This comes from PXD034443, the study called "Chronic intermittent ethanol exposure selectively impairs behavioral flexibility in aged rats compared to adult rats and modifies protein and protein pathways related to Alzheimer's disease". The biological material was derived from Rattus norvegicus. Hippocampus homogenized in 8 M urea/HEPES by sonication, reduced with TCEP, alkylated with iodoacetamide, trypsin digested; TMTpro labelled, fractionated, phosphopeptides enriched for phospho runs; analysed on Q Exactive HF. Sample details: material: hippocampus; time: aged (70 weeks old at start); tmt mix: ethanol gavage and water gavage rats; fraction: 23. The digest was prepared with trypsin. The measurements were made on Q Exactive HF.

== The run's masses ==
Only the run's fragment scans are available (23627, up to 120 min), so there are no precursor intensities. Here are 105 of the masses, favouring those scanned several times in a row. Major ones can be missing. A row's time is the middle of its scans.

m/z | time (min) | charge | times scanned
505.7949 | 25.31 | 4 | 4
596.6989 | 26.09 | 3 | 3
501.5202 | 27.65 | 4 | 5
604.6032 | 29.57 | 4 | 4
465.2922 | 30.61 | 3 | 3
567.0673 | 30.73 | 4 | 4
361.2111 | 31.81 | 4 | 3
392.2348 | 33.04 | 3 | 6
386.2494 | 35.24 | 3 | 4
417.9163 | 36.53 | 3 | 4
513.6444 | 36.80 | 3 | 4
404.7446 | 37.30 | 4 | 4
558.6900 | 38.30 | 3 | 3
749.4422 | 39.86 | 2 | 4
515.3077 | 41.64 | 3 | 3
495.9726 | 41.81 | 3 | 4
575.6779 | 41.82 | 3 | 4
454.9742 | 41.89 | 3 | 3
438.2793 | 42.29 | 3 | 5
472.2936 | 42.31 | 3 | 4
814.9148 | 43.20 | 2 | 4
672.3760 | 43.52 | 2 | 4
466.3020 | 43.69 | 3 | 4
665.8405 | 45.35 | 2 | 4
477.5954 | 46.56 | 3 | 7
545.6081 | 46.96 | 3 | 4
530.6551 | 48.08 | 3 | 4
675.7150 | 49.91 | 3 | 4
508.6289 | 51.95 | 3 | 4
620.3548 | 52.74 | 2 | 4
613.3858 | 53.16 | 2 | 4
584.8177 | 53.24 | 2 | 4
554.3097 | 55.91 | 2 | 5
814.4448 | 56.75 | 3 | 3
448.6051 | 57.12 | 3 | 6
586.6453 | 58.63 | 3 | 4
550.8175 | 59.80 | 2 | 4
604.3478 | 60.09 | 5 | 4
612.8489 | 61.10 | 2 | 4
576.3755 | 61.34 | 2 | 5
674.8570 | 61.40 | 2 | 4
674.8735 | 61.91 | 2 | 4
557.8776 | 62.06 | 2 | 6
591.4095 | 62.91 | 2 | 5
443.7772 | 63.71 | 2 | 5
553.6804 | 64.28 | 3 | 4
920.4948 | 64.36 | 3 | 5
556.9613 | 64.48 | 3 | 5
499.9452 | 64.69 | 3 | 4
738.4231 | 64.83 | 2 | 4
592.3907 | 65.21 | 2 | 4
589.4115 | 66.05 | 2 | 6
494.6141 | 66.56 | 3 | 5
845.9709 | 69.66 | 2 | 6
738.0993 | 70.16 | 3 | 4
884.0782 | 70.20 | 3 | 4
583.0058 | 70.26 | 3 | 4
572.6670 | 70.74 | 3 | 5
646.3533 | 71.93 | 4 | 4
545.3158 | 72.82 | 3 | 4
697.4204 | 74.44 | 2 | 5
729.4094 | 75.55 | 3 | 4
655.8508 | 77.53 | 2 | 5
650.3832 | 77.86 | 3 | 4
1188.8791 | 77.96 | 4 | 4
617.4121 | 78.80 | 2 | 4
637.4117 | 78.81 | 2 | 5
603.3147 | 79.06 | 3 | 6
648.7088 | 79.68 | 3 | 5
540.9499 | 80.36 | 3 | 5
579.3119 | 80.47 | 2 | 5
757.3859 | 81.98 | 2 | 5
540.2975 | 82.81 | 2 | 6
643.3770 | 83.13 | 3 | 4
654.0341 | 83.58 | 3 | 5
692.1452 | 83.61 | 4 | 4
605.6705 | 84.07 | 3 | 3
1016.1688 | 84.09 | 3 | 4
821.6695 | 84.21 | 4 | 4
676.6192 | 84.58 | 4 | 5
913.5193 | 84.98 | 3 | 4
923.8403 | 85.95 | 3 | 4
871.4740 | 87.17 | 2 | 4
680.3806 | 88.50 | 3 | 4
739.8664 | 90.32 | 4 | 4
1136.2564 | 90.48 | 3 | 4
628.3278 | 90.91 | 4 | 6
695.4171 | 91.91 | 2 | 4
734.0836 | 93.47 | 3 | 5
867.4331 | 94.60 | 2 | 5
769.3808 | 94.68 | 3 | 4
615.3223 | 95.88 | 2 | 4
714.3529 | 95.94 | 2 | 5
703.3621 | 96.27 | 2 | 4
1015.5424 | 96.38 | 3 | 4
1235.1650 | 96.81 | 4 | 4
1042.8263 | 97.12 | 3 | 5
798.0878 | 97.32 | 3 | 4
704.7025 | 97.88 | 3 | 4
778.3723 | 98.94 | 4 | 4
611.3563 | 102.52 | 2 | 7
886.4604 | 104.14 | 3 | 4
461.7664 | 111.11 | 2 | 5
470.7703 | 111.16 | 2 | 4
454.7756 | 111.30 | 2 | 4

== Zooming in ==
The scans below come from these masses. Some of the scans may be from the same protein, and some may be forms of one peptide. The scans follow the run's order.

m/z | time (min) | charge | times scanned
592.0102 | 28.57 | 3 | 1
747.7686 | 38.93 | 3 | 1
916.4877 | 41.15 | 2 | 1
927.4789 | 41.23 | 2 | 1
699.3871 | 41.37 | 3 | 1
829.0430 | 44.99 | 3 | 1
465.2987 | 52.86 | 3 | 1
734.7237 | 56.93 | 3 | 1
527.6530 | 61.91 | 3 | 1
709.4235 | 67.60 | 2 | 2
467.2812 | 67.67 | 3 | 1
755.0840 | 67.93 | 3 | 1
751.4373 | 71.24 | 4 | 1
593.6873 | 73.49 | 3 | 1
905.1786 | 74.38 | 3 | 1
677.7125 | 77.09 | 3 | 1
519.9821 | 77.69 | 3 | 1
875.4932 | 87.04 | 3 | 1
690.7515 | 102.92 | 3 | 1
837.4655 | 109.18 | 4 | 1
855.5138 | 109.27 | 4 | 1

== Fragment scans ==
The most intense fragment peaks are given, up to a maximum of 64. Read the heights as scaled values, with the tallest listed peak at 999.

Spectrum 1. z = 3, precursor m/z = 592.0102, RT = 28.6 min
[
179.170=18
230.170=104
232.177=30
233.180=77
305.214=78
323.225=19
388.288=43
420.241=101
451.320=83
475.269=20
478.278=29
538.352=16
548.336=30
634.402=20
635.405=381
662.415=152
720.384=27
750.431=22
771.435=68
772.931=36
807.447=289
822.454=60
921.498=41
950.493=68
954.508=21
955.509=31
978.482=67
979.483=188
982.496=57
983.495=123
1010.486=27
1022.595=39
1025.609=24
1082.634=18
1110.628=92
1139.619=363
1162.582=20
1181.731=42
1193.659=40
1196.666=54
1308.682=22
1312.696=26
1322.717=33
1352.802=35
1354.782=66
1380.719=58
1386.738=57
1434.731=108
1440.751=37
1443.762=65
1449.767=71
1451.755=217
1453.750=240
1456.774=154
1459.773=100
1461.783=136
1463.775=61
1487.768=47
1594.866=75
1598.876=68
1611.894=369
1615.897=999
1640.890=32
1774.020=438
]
Candidates:
- [+304.2071]-DGDK[+304.2071]DPSK[+304.2071]	0.98
Peak identities: {"cleaved tag": 305.214, "b1": 420.241, "y1": 451.320, "y2": 538.352, "y3": 635.405, "y4": 750.431, "b5": 1139.619, "y7": 1354.782, "parent": 1774.020}

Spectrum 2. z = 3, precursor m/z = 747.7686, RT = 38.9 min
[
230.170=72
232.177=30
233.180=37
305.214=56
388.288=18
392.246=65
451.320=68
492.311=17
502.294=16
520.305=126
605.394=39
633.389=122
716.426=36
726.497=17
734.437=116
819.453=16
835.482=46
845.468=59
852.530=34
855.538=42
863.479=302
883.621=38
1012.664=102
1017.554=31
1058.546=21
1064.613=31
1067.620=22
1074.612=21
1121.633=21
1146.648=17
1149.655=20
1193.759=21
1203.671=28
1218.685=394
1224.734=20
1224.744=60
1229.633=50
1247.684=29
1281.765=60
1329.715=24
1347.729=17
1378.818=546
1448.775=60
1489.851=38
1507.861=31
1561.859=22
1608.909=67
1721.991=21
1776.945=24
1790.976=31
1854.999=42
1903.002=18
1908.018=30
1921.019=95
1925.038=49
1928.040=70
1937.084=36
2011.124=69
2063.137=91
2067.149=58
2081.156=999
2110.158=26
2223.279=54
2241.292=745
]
Candidates:
- [+304.2071]-SQITEPGPDEK[+304.2071]K[+304.2071]	0.99
Peak identities: {"cleaved tag": 305.214, "b1": 392.246, "y1": 451.320, "a2": 492.311, "b2-H2O": 502.294, "b2": 520.305, "a3": 605.394, "b3": 633.389, "b4-H2O": 716.426, "b4": 734.437, "a5": 835.482, "b5-H2O": 845.468, "b5": 863.479, "y2": 883.621, "y3": 1012.664, "b7": 1017.554, "y5": 1224.744, "b9": 1229.633, "y6": 1281.765, "y7": 1378.818, "y8-H2O": 1489.851, "y8": 1507.861, "y9": 1608.909, "y10": 1721.991, "b11": 1790.976, "parent": 2241.292}

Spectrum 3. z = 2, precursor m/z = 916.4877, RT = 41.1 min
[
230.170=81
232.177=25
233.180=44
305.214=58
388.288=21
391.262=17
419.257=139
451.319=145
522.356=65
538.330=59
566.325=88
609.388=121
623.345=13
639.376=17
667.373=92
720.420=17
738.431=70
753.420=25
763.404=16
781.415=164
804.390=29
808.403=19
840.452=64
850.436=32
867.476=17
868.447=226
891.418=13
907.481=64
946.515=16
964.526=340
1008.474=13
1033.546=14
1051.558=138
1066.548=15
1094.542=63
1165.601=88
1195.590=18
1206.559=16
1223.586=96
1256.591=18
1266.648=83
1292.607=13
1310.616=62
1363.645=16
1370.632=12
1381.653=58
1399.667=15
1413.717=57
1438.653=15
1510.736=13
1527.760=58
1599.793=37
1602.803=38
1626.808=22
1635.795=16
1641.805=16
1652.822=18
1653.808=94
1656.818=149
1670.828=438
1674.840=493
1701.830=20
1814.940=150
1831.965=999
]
Candidates:
- [+304.2071]-NFTNSPEESAK[+304.2071]	0.99
Peak identities: {"cleaved tag": 305.214, "a1": 391.262, "b1": 419.257, "y1": 451.319, "y2": 522.356, "a2": 538.330, "b2": 566.325, "y3": 609.388, "a3": 639.376, "b3": 667.373, "y4-H2O": 720.420, "y4": 738.431, "a4": 753.420, "b4-H2O": 763.404, "b4": 781.415, "a5": 840.452, "b5-H2O": 850.436, "y5": 867.476, "b5": 868.447, "parent-H2O++": 907.481, "y6-H2O": 946.515, "y6": 964.526, "y7-H2O": 1033.546, "y7": 1051.558, "a7": 1066.548, "b7": 1094.542, "y8": 1165.601, "a8": 1195.590, "b8-NH3": 1206.559, "b8": 1223.586, "y9": 1266.648, "b9-H2O": 1292.607, "b9": 1310.616, "b10-H2O": 1363.645, "b10": 1381.653, "y10": 1413.717, "parent": 1831.965}

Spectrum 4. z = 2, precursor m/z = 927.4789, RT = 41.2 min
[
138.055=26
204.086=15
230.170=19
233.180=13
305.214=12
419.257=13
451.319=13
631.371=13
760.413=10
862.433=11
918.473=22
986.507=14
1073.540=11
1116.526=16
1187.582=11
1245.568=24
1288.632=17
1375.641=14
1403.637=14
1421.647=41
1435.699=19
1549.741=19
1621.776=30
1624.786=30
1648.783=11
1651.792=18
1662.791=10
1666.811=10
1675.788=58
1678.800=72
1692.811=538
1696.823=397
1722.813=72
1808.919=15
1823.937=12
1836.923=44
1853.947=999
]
Candidates:
- [+304.2071]-NFTNSPEESAK[+304.2071] with a sodium ion in place of a proton (+21.982 Da); the site is not settled	0.40
Peak identities: {"cleaved tag": 305.214, "b1": 419.257, "y1": 451.319, "parent-H2O++": 918.473, "y6": 986.507, "y7": 1073.540, "b7": 1116.526, "y8": 1187.582, "b8": 1245.568, "y9": 1288.632, "a10": 1375.641, "b10": 1403.637, "y10": 1435.699, "parent": 1853.947}

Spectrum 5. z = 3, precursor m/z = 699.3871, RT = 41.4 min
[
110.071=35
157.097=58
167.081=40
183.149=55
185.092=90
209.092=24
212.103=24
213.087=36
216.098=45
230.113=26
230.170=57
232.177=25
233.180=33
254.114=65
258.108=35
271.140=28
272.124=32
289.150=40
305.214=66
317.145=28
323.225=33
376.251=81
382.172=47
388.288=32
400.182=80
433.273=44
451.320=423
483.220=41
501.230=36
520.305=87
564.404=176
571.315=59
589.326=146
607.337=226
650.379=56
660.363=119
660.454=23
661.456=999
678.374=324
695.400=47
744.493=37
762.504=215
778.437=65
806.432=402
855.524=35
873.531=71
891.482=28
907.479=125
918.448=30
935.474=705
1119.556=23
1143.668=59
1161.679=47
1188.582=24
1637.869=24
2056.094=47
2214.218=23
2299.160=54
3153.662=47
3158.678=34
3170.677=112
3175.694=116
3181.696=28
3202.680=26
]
Candidates:
- [+304.2071]-AGSSAQEPSSQTPLK[+304.2071]	0.99
Peak identities: {"internal PS-CO": 157.097, "internal PS-H2O": 167.081, "internal PS": 185.092, "internal QT-H2O": 212.103, "internal SQ": 216.098, "internal QT": 230.113, "internal PSS-H2O": 254.114, "internal QE": 258.108, "internal PSS": 272.124, "cleaved tag": 305.214, "internal SQT": 317.145, "b1": 376.251, "internal PSSQ": 400.182, "b2": 433.273, "y1": 451.320, "internal PSSQT": 501.230, "b3": 520.305, "y2": 564.404, "b4-H2O": 589.326, "b4": 607.337, "a5": 650.379, "b5-H2O": 660.363, "y3": 661.456, "b5": 678.374, "y4-H2O": 744.493, "y4": 762.504, "a6": 778.437, "b6": 806.432, "y5-NH3": 873.531, "a7": 907.479, "b7-NH3": 918.448, "b7": 935.474, "b9": 1119.556, "y8-H2O": 1143.668, "y8": 1161.679, "b10-H2O": 1188.582}

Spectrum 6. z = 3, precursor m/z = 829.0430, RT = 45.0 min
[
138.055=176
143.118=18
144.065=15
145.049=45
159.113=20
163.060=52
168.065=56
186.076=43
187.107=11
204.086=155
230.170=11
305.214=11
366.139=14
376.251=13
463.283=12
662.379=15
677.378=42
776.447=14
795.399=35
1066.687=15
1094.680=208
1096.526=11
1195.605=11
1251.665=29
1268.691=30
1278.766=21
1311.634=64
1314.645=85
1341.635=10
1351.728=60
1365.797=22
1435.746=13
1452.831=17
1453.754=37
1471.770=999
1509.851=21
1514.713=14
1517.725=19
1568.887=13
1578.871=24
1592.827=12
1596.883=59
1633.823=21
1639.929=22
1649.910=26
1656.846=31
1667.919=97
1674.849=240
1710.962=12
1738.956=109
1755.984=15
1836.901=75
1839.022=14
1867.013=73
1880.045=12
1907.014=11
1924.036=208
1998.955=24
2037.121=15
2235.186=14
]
Candidates:
- [+304.2071]-ASVDVFGN[+1216.4229]R	0.90
Peak identities: {"HexNAc fragment": 138.055, "HexNAc fragment": 144.065, "internal SV-CO": 159.113, "HexNAc-2H2O": 168.065, "HexNAc-H2O": 186.076, "internal SV": 187.107, "HexNAc": 204.086, "cleaved tag": 305.214, "HexHexNAc": 366.139, "b1": 376.251, "b2": 463.283, "b4": 677.378, "b5": 776.447, "Y0": 1268.691, "Y1": 1471.770, "Y2": 1674.849, "Y3": 1836.901, "Y4": 1998.955}

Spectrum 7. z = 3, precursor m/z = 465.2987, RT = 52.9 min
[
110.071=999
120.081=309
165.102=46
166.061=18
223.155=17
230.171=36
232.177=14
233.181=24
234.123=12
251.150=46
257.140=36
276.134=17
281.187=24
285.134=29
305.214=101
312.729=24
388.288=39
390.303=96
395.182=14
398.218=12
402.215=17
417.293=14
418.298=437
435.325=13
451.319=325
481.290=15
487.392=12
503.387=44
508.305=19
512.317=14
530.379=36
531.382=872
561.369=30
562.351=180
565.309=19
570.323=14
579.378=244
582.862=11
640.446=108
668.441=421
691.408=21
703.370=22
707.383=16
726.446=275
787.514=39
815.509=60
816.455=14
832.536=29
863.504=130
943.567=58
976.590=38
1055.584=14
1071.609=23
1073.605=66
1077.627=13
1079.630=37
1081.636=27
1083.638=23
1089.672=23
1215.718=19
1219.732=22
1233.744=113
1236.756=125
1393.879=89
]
Candidates:
- [+304.2071]-LLHAGFK[+304.2071]	0.45
- [+304.2071]-ILHAGFK[+304.2071]	0.45
I/L variants: identical fragment masses.
Peak identities, taking the likeliest candidate: {"imm. H": 110.071, "imm. F": 120.081, "internal LH-CO": 223.155, "internal LH": 251.150, "internal AGF": 276.134, "cleaved tag": 305.214, "a1": 390.303, "b1": 418.298, "y1": 451.319, "a2": 503.387, "b2": 531.382, "a3": 640.446, "b3": 668.441, "y4": 726.446, "y5": 863.504, "b6": 943.567, "y6": 976.590, "parent": 1393.879}

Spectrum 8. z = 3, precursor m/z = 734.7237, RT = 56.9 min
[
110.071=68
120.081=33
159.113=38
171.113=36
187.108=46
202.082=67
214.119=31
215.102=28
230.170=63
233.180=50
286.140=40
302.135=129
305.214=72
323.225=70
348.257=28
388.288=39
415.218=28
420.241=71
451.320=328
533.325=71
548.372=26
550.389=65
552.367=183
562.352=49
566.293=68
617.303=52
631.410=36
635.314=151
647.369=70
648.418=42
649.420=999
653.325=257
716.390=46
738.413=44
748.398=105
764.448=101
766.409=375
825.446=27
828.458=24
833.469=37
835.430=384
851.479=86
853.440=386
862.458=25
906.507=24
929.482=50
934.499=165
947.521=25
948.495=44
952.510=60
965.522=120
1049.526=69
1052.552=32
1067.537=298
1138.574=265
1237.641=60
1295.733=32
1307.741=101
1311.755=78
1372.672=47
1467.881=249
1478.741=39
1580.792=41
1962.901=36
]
Candidates:
- [+304.2071]-C[+57.0215]TSLSVDAVNSDPTK[+304.2071]	0.99
Peak identities: {"internal SV-CO": 159.113, "internal AV": 171.113, "internal SV": 187.108, "internal NS": 202.082, "internal VN": 214.119, "internal VD": 215.102, "internal VDA": 286.140, "internal SVD": 302.135, "cleaved tag": 305.214, "internal LSVD": 415.218, "y1": 451.320, "y2": 552.367, "b2": 566.293, "y3-H2O": 631.410, "b3-H2O": 635.314, "y3": 649.420, "b3": 653.325, "a4": 738.413, "b4-H2O": 748.398, "y4": 764.448, "b4": 766.409, "a5": 825.446, "y5-H2O": 833.469, "b5-H2O": 835.430, "y5": 851.479, "b5": 853.440, "b6-H2O": 934.499, "y6-H2O": 947.521, "y6-NH3": 948.495, "b6": 952.510, "y6": 965.522, "b7-H2O": 1049.526, "b7": 1067.537, "b8": 1138.574, "b9": 1237.641}

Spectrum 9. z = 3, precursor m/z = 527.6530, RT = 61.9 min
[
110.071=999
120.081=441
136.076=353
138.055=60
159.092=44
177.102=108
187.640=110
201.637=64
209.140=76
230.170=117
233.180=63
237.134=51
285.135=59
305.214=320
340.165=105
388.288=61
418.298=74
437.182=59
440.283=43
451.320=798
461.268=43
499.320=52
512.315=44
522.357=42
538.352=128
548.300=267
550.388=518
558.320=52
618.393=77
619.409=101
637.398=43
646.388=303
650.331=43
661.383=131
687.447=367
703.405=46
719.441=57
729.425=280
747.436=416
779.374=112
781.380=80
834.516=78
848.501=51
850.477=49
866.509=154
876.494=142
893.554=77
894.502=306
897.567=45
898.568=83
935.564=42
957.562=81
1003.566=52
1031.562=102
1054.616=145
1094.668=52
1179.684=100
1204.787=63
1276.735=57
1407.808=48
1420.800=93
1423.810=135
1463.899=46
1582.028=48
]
Candidates:
- [+304.2071]-PPFTFHVK[+304.2071]	0.99
Peak identities: {"imm. H": 110.071, "imm. F": 120.081, "internal HV-CO": 209.140, "internal HV": 237.134, "internal FH": 285.135, "cleaved tag": 305.214, "y1": 451.320, "b2": 499.320, "y2": 550.388, "a3": 618.393, "b3": 646.388, "y3": 687.447, "a4": 719.441, "b4-H2O": 729.425, "b4": 747.436, "y4": 834.516, "a5": 866.509, "b5-H2O": 876.494, "b5": 894.502, "y5": 935.564, "a6": 1003.566, "b6": 1031.562, "y7": 1179.684}

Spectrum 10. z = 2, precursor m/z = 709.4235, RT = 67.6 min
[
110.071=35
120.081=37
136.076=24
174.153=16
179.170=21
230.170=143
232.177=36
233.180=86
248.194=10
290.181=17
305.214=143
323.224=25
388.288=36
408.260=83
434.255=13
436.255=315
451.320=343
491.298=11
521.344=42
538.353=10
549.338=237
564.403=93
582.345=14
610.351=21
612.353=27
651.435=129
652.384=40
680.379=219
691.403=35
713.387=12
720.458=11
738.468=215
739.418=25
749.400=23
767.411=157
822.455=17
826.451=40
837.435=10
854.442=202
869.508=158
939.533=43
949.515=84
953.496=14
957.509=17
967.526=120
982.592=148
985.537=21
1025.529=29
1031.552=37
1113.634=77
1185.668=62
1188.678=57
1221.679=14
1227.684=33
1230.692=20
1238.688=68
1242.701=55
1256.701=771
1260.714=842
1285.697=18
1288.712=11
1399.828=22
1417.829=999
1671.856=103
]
Candidates:
- [+304.2071]-MLMSSIK[+304.2071]	0.99
Peak identities: {"cleaved tag": 305.214, "a1": 408.260, "b1": 436.255, "y1": 451.320, "a2": 521.344, "b2": 549.338, "y2": 564.403, "y3": 651.435, "a3": 652.384, "b3": 680.379, "y4-H2O": 720.458, "y4": 738.468, "a4": 739.418, "b4-H2O": 749.400, "b4": 767.411, "a5": 826.451, "b5": 854.442, "y5": 869.508, "a6": 939.533, "b6-H2O": 949.515, "b6": 967.526, "y6": 982.592}

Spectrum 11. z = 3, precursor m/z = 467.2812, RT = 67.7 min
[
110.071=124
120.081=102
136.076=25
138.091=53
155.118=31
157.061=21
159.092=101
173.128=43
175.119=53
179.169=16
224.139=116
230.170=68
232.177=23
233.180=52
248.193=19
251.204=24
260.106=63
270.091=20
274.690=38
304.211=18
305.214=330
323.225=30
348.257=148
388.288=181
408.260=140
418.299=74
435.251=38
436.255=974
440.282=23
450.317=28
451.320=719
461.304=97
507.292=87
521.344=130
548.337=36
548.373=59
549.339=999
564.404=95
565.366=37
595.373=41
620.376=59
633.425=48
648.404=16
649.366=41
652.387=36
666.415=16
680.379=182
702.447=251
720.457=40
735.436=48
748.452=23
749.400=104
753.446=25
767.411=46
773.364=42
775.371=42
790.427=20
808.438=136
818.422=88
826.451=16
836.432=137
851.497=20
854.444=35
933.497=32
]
Against scan 10, this peptide measures about 18.01 Da lighter. Recurring here: scan 10's b1, b2, b3, b4, y1 and y2. Moved by the same mass: scan 10's b5 to 836.432, y3 to 633.425, y4 to 720.457, y5 to 851.497.
Candidates:
- [+304.2071]-MLMSS[-18.0106]IK[+304.2071]	0.90
Peak identities: {"internal SS[-18.0106]": 157.061, "cleaved tag": 305.214, "a1": 408.260, "b1": 436.255, "y1": 451.320, "a2": 521.344, "b2": 549.339, "y2": 564.404, "y3": 633.425, "a3": 652.387, "b3": 680.379, "y4-H2O": 702.447, "y4": 720.457, "b4-H2O": 749.400, "b4": 767.411, "a5": 808.438, "b5-H2O": 818.422, "b5": 836.432, "y5": 851.497}

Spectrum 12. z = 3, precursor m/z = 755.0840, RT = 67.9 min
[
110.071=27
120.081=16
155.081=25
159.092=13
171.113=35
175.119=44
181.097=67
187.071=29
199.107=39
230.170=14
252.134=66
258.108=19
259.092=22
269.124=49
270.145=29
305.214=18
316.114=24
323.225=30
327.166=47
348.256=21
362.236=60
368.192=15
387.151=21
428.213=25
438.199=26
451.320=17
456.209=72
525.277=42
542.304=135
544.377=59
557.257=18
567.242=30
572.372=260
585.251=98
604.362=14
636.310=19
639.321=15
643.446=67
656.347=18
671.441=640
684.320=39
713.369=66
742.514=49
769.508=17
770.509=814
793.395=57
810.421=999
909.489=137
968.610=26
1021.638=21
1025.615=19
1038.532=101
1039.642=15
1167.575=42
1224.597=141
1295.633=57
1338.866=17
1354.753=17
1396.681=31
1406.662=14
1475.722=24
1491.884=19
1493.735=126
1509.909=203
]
Candidates:
- [+304.2071]-GPIVVPTAGEEVPGNPGNVR	0.99
Peak identities: {"internal PG": 155.081, "internal PT-CO": 171.113, "y1": 175.119, "internal PT-H2O": 181.097, "internal GE": 187.071, "internal PT": 199.107, "internal PTA-H2O": 252.134, "internal AGE": 258.108, "internal EE": 259.092, "internal PGN": 269.124, "internal PTA": 270.145, "cleaved tag": 305.214, "internal GEE": 316.114, "internal PTAG": 327.166, "b1": 362.236, "internal VPGN": 368.192, "internal AGEE": 387.151, "internal PTAGE": 456.209, "y5-NH3": 525.277, "y5": 542.304, "a3": 544.377, "b3": 572.372, "internal PTAGEE": 585.251, "y6-NH3": 639.321, "a4": 643.446, "y6": 656.347, "b4": 671.441, "y7": 713.369, "a5": 742.514, "b5": 770.509, "y8-NH3": 793.395, "y8": 810.421, "y9": 909.489, "b7": 968.610, "b8-H2O": 1021.638, "y10": 1038.532, "b8": 1039.642, "y11": 1167.575, "y12": 1224.597, "y13": 1295.633, "b11": 1354.753, "y14": 1396.681, "y15-H2O": 1475.722, "y15": 1493.735}

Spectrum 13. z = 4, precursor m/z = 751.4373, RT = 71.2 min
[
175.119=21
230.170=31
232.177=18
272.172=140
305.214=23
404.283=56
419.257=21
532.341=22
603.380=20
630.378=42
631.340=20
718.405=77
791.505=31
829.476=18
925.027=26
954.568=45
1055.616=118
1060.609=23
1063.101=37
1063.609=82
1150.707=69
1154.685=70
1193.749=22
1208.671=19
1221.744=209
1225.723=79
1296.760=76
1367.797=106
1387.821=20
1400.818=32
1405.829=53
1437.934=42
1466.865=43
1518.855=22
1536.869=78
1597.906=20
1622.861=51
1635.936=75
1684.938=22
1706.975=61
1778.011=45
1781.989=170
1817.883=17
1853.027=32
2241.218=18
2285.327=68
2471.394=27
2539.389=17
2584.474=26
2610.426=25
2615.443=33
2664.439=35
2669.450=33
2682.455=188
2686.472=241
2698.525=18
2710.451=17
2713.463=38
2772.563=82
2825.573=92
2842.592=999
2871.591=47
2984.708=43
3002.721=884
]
Candidates:
- [+304.2071]-NLADK[+304.2071]APSMVAAAVTYSK[+304.2071]PR	0.99
Peak identities: {"y1": 175.119, "y2": 272.172, "cleaved tag": 305.214, "b1": 419.257, "b2": 532.341, "b3": 603.380, "b4": 718.405, "y4": 791.505, "b13++": 925.027, "y5": 954.568, "y6": 1055.616, "b5": 1150.707, "y7": 1154.685, "a6": 1193.749, "b6": 1221.744, "y8": 1225.723, "y9": 1296.760, "y10": 1367.797, "b8-H2O": 1387.821, "b8": 1405.829, "y11": 1466.865, "b9-H2O": 1518.855, "b9": 1536.869, "y12": 1597.906, "b10": 1635.936, "y13": 1684.938, "b11": 1706.975, "b12": 1778.011, "y14": 1781.989, "y15": 1853.027, "y16": 2285.327, "y18": 2471.394, "y19": 2584.474, "parent": 3002.721}

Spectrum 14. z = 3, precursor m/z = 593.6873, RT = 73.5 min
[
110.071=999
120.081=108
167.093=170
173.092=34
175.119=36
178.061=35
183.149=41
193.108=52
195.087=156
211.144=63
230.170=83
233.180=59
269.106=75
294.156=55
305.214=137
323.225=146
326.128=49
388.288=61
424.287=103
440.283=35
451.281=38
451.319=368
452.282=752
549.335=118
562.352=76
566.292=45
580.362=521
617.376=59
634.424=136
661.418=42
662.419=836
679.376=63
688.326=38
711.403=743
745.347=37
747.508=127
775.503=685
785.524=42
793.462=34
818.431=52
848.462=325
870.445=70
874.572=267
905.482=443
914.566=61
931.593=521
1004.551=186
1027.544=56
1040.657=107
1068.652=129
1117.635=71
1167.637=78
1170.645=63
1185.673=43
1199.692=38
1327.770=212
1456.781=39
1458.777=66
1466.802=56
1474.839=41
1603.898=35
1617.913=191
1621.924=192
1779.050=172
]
Candidates:
- [+304.2071]-FPLLVGHMEK[+304.2071]	0.99
Peak identities: {"imm. H": 110.071, "imm. F": 120.081, "internal GH-CO": 167.093, "internal PL-CO": 183.149, "internal GH": 195.087, "internal PL": 211.144, "internal HM": 269.106, "internal VGH": 294.156, "cleaved tag": 305.214, "internal GHM": 326.128, "a1": 424.287, "y1": 451.319, "b1": 452.282, "b2": 549.335, "y2-H2O": 562.352, "y2": 580.362, "internal PLLVGH": 617.376, "a3": 634.424, "b3": 662.419, "y3": 711.403, "a4": 747.508, "b4": 775.503, "y4": 848.462, "b5": 874.572, "y5": 905.482, "b6": 931.593, "y6": 1004.551, "a7": 1040.657, "b7": 1068.652, "y7": 1117.635, "b8": 1199.692, "y9": 1327.770, "parent": 1779.050}

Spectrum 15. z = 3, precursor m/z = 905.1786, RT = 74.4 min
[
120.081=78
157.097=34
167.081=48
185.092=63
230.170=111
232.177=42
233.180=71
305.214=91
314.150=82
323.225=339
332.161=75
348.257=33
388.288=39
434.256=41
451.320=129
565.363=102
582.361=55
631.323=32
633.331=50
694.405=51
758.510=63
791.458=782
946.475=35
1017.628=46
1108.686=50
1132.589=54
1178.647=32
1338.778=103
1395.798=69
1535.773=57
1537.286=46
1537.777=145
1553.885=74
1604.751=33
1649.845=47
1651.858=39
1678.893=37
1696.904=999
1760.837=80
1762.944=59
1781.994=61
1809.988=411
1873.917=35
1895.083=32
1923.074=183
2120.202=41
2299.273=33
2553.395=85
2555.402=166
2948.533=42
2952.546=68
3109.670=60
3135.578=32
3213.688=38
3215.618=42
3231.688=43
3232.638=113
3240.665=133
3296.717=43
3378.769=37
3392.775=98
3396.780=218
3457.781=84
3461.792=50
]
Candidates:
- [+304.2071]-ELK[+304.2071]ETEGWDILPENK[+304.2071]	0.99
Peak identities: {"cleaved tag": 305.214, "b1": 434.256, "y1": 451.320, "y2": 565.363, "y3": 694.405, "y4": 791.458, "y6": 1017.628, "b4": 1108.686, "b6": 1338.778, "b7": 1395.798, "b9-H2O": 1678.893, "b9": 1696.904, "a10": 1781.994, "b10": 1809.988, "a11": 1895.083, "b11": 1923.074}

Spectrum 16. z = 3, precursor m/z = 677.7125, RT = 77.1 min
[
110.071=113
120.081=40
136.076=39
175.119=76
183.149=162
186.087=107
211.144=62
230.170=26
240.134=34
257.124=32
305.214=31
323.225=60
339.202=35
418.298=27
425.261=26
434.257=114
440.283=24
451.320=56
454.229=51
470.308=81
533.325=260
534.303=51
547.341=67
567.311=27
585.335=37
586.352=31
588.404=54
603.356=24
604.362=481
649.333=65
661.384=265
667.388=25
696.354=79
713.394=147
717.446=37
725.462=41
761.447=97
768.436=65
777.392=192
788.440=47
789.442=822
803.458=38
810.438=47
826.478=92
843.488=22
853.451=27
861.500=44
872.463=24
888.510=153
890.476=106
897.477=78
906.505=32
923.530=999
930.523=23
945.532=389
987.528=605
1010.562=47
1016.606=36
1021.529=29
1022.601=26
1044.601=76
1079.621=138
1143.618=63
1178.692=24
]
Candidates:
- [+304.2071]-EVAGQVGVPLQDLM[+15.9949]VR	0.99
Peak identities: {"y1": 175.119, "internal PL-CO": 183.149, "internal GQ": 186.087, "internal PL": 211.144, "internal AGQ": 257.124, "cleaved tag": 305.214, "internal PLQ": 339.202, "b1": 434.257, "internal PLQD": 454.229, "y4-CH4SO": 470.308, "b2": 533.325, "y4": 534.303, "internal PLQDL": 567.311, "y5-CH4SO": 585.335, "b3-H2O": 586.352, "b3": 604.362, "y5": 649.333, "b4": 661.384, "y6-CH4SO": 713.394, "a5": 761.447, "y6": 777.392, "b5": 789.442, "y7-CH4SO": 826.478, "y7-H2O": 872.463, "b6": 888.510, "y7": 890.476, "y8-CH4SO": 923.530, "b7": 945.532, "y8": 987.528, "a8": 1016.606, "y9-CH4SO": 1022.601, "b8": 1044.601, "y10-CH4SO": 1079.621, "y10": 1143.618, "y11-CH4SO": 1178.692}

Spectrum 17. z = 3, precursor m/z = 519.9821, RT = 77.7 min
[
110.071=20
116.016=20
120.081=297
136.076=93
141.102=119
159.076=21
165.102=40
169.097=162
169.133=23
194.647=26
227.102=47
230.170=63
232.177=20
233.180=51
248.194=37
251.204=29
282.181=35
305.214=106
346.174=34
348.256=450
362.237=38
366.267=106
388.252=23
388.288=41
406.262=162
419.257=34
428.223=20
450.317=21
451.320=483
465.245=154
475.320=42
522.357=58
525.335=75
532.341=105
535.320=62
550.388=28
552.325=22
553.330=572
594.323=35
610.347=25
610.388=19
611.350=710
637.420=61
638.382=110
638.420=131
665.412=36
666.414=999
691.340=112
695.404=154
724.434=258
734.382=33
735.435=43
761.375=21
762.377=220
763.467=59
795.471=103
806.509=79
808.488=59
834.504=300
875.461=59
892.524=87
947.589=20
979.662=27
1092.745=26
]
Candidates:
- [+304.2071]-TFLPALC[+57.0215]K[+304.2071]	0.99
Peak identities: {"imm. F": 120.081, "internal PA-CO": 141.102, "internal PA": 169.097, "internal LPA": 282.181, "cleaved tag": 305.214, "b1": 406.262, "y1": 451.320, "a2": 525.335, "b2-H2O": 535.320, "b2": 553.330, "y2-NH3": 594.323, "y2": 611.350, "a3": 638.420, "b3": 666.414, "y3": 724.434, "b4": 763.467, "y4": 795.471, "a5": 806.509, "b5": 834.504, "y5": 892.524, "b6": 947.589}

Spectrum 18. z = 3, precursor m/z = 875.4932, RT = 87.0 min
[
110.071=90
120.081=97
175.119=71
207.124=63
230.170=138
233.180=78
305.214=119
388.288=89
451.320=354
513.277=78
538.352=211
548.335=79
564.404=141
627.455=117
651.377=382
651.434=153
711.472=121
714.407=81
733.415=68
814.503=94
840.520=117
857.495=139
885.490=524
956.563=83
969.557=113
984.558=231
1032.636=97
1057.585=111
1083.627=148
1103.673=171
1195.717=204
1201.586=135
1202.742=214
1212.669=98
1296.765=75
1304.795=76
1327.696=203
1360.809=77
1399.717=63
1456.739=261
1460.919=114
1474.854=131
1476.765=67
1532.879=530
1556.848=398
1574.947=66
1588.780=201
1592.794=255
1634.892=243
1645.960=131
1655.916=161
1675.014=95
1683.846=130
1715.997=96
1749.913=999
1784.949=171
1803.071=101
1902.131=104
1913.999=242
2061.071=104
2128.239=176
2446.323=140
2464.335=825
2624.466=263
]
Candidates:
- [+304.2071]-TLK[+304.2071]EDTMEVEEFLK[+304.2071]	0.99
Peak identities: {"imm. F": 120.081, "cleaved tag": 305.214, "y1": 451.320, "y2": 564.404, "y3": 711.472, "b7++": 714.407, "y4": 840.520, "y5": 969.557, "b5": 1195.717, "b6": 1296.765, "b8": 1556.848, "b9": 1655.916, "b10": 1784.949, "b11": 1913.999, "b12": 2061.071, "parent": 2624.466}
Looks chimeric with: [+304.2071]-AFGAPHVVEDEIDQYLSK[+304.2071] [z=3] - y2 538.352, b4 651.377, y3 651.434, y4 814.503, b6 885.490, b7 984.558, y6 1057.585, b8 1083.627, b9 1212.669, b10 1327.696, b11 1456.739

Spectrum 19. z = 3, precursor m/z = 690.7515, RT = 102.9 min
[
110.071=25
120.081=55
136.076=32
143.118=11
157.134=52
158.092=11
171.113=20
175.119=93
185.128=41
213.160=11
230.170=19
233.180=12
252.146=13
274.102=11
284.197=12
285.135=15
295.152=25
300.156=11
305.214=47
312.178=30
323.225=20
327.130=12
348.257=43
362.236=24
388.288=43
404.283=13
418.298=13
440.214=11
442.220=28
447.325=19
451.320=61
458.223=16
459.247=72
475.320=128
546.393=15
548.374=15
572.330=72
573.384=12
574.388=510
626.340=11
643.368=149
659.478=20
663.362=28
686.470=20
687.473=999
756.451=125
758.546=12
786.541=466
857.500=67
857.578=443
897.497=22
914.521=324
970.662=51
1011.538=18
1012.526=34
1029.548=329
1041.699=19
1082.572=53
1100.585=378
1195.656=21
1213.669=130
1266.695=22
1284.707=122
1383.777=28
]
Candidates:
- [+304.2071]-GIVLVALADGTLAIFHR	0.99
Peak identities: {"imm. H": 110.071, "imm. F": 120.081, "internal VA-CO": 143.118, "internal AL-CO": 157.134, "y1-NH3": 158.092, "internal VA": 171.113, "y1": 175.119, "internal AL": 185.128, "internal IV": 213.160, "internal DGT": 274.102, "internal LVA": 284.197, "internal FH": 285.135, "y2-NH3": 295.152, "internal LAD": 300.156, "cleaved tag": 305.214, "y2": 312.178, "b1": 362.236, "y3-NH3": 442.220, "a2": 447.325, "y3": 459.247, "b2": 475.320, "a3": 546.393, "y4": 572.330, "b3": 574.388, "y5-NH3": 626.340, "y5": 643.368, "a4": 659.478, "b4": 687.473, "y6": 756.451, "a5": 758.546, "b5": 786.541, "y7": 857.500, "b6": 857.578, "y8-NH3": 897.497, "y8": 914.521, "b7": 970.662, "y9-H2O": 1011.538, "y9-NH3": 1012.526, "y9": 1029.548, "b8": 1041.699, "y10-H2O": 1082.572, "y10": 1100.585, "y11-H2O": 1195.656, "y11": 1213.669, "y12-H2O": 1266.695, "y12": 1284.707, "y13": 1383.777}

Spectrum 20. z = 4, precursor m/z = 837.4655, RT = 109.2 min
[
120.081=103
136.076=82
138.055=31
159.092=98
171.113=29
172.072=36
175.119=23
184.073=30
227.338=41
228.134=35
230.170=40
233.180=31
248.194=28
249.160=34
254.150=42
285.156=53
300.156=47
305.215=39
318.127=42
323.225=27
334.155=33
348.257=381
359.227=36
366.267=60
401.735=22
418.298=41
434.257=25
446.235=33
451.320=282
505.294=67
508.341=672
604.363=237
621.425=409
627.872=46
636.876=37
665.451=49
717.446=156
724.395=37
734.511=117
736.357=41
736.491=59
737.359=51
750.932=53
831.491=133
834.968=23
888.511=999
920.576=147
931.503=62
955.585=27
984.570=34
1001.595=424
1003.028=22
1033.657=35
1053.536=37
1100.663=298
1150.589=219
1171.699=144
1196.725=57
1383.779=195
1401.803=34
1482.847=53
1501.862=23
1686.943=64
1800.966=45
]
Candidates:
- [+304.2071]-EAVLNGLVATEVWMWFYIGEIIGK[+304.2071]	0.90
- [+304.2071]-EAVLNGLVATEVWMWFYIGEILGK[+304.2071]	0.05
I/L variants: identical fragment masses.
Peak identities, taking the likeliest candidate: {"imm. F": 120.081, "imm. Y": 136.076, "imm. W": 159.092, "internal AV": 171.113, "internal NG": 172.072, "internal LN": 228.134, "internal LNG": 285.156, "internal IGE": 300.156, "cleaved tag": 305.215, "internal WM": 318.127, "internal WF": 334.155, "b1": 434.257, "y1": 451.320, "b2": 505.294, "y2": 508.341, "b3": 604.363, "y3": 621.425, "b4": 717.446, "y4": 734.511, "b5": 831.491, "b6": 888.511, "y6": 920.576, "b7-NH3": 984.570, "b7": 1001.595, "y7": 1033.657, "b8": 1100.663, "b9": 1171.699, "y8": 1196.725, "b11-H2O": 1383.779, "b11": 1401.803, "b12-H2O": 1482.847, "b13": 1686.943, "b14-NH3": 1800.966}

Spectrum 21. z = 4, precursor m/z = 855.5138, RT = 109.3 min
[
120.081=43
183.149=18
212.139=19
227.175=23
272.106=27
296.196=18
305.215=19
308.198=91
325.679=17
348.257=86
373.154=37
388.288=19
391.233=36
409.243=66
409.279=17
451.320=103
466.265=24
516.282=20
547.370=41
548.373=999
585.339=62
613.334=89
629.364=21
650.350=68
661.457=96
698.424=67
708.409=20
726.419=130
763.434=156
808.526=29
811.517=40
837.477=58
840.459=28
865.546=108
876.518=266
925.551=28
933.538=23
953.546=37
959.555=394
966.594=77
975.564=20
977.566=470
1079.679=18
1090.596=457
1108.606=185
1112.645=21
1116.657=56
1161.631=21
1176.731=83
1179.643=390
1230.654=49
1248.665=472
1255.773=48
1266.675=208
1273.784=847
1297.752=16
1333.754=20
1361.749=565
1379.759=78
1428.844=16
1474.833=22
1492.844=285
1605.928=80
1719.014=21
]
Candidates:
- [+304.2071]-TPM[+15.9949]ILTMASIILLSLGGLPPLTGFLPK[+304.2071]	0.99
Peak identities: {"imm. F": 120.081, "internal IL": 227.175, "cleaved tag": 305.215, "internal LPP": 308.198, "internal PPLT": 409.243, "y1": 451.320, "internal PPLTG": 466.265, "internal PLTGF": 516.282, "y2": 548.373, "internal PPLTGF": 613.334, "internal PLTGFL": 629.364, "b3": 650.350, "y3": 661.457, "b4": 763.434, "y4": 808.526, "y5": 865.546, "b5": 876.518, "b6-H2O": 959.555, "y6": 966.594, "b6": 977.566, "y7": 1079.679, "b7-H2O": 1090.596, "b7": 1108.606, "b8-H2O": 1161.631, "y8": 1176.731, "b8": 1179.643, "b9-H2O": 1248.665, "y9-H2O": 1255.773, "b9": 1266.675, "y9": 1273.784, "b10-H2O": 1361.749, "b10": 1379.759, "b11-CH4SO": 1428.844, "b11-H2O": 1474.833, "b11": 1492.844, "b12": 1605.928, "b13": 1719.014}

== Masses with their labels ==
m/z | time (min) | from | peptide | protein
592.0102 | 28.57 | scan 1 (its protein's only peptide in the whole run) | [+304.2071]-DGDK[+304.2071]DPSK[+304.2071] | Cyb5b (rests on one peptide)
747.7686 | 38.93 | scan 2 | [+304.2071]-SQITEPGPDEK[+304.2071]K[+304.2071] | Impact
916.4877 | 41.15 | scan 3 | [+304.2071]-NFTNSPEESAK[+304.2071] | Impact
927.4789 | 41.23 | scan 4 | [+304.2071]-NFTNSPEESAK[+304.2071] and a sodium ion in place of a proton (+21.982 Da), position not fixed by the fragments (only a guess) | Impact, if the peptide is right
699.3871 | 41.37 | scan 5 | [+304.2071]-AGSSAQEPSSQTPLK[+304.2071] | Spag9
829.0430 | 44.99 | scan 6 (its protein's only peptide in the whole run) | [+304.2071]-ASVDVFGN[+1216.4229]R | Fam171a2 (rests on one peptide)
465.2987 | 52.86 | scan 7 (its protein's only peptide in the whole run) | [+304.2071]-LLHAGFK[+304.2071] (I or L uncertain) | Brd9 (rests on one peptide)
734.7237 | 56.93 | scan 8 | [+304.2071]-C[+57.0215]TSLSVDAVNSDPTK[+304.2071] | Tyrosine-protein kinase (Q2PYT3)
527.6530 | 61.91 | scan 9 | [+304.2071]-PPFTFHVK[+304.2071] | Cavin1
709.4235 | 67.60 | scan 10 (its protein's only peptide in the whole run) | [+304.2071]-MLMSSIK[+304.2071] | Impa1 (rests on one peptide)
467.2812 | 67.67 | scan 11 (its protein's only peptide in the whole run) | [+304.2071]-MLMSS[-18.0106]IK[+304.2071] | Impa1 (rests on one peptide)
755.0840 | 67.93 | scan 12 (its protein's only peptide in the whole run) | [+304.2071]-GPIVVPTAGEEVPGNPGNVR | Agtpbp1 (rests on one peptide)
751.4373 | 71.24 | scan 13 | [+304.2071]-NLADK[+304.2071]APSMVAAAVTYSK[+304.2071]PR | Atp5mg
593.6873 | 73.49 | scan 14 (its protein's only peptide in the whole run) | [+304.2071]-FPLLVGHMEK[+304.2071] | Mycbp2 (rests on one peptide)
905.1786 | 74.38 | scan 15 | [+304.2071]-ELK[+304.2071]ETEGWDILPENK[+304.2071] | Dnpep
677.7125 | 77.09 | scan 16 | [+304.2071]-EVAGQVGVPLQDLM[+15.9949]VR | Dnpep
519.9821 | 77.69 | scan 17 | [+304.2071]-TFLPALC[+57.0215]K[+304.2071] | Hectd1
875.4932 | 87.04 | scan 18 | [+304.2071]-TLK[+304.2071]EDTMEVEEFLK[+304.2071] | Tyrosine-protein kinase (Q2PYT3)
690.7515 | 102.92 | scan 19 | [+304.2071]-GIVLVALADGTLAIFHR | Spag9
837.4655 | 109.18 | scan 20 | [+304.2071]-EAVLNGLVATEVWMWFYIGEIIGK[+304.2071] | Atp5mg
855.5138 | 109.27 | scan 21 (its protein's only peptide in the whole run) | [+304.2071]-TPM[+15.9949]ILTMASIILLSLGGLPPLTGFLPK[+304.2071] | ND2 (rests on one peptide)

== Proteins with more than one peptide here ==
- Scans 2 and 3: 2 peptides of Protein IMPACT (Impact, Q5GFD9). These scans cover residues 117-128 and 291-301 of its 317 residues. Scan 4 may belong here too.
- Scans 5 and 19: 2 peptides of C-Jun-amino-terminal kinase-interacting protein 4 (Spag9, A0A0G2K6E8). These scans cover residues 1015-1031 and 1270-1284 of its 1352 residues.
- Scans 8 and 18: 2 peptides of Tyrosine-protein kinase (Q2PYT3). These scans cover residues 291-304 and 946-960 of its 1144 residues.
- Scans 13 and 20: 2 peptides of ATP synthase F(0) complex subunit g, mitochondrial (Atp5mg, Q6PDU7). These scans cover residues 7-26 and 72-95 of its 103 residues.
- Scans 15 and 16: 2 peptides of Aspartyl aminopeptidase (Dnpep, A6JW17). These scans cover residues 54-68 and 398-413 of its 480 residues.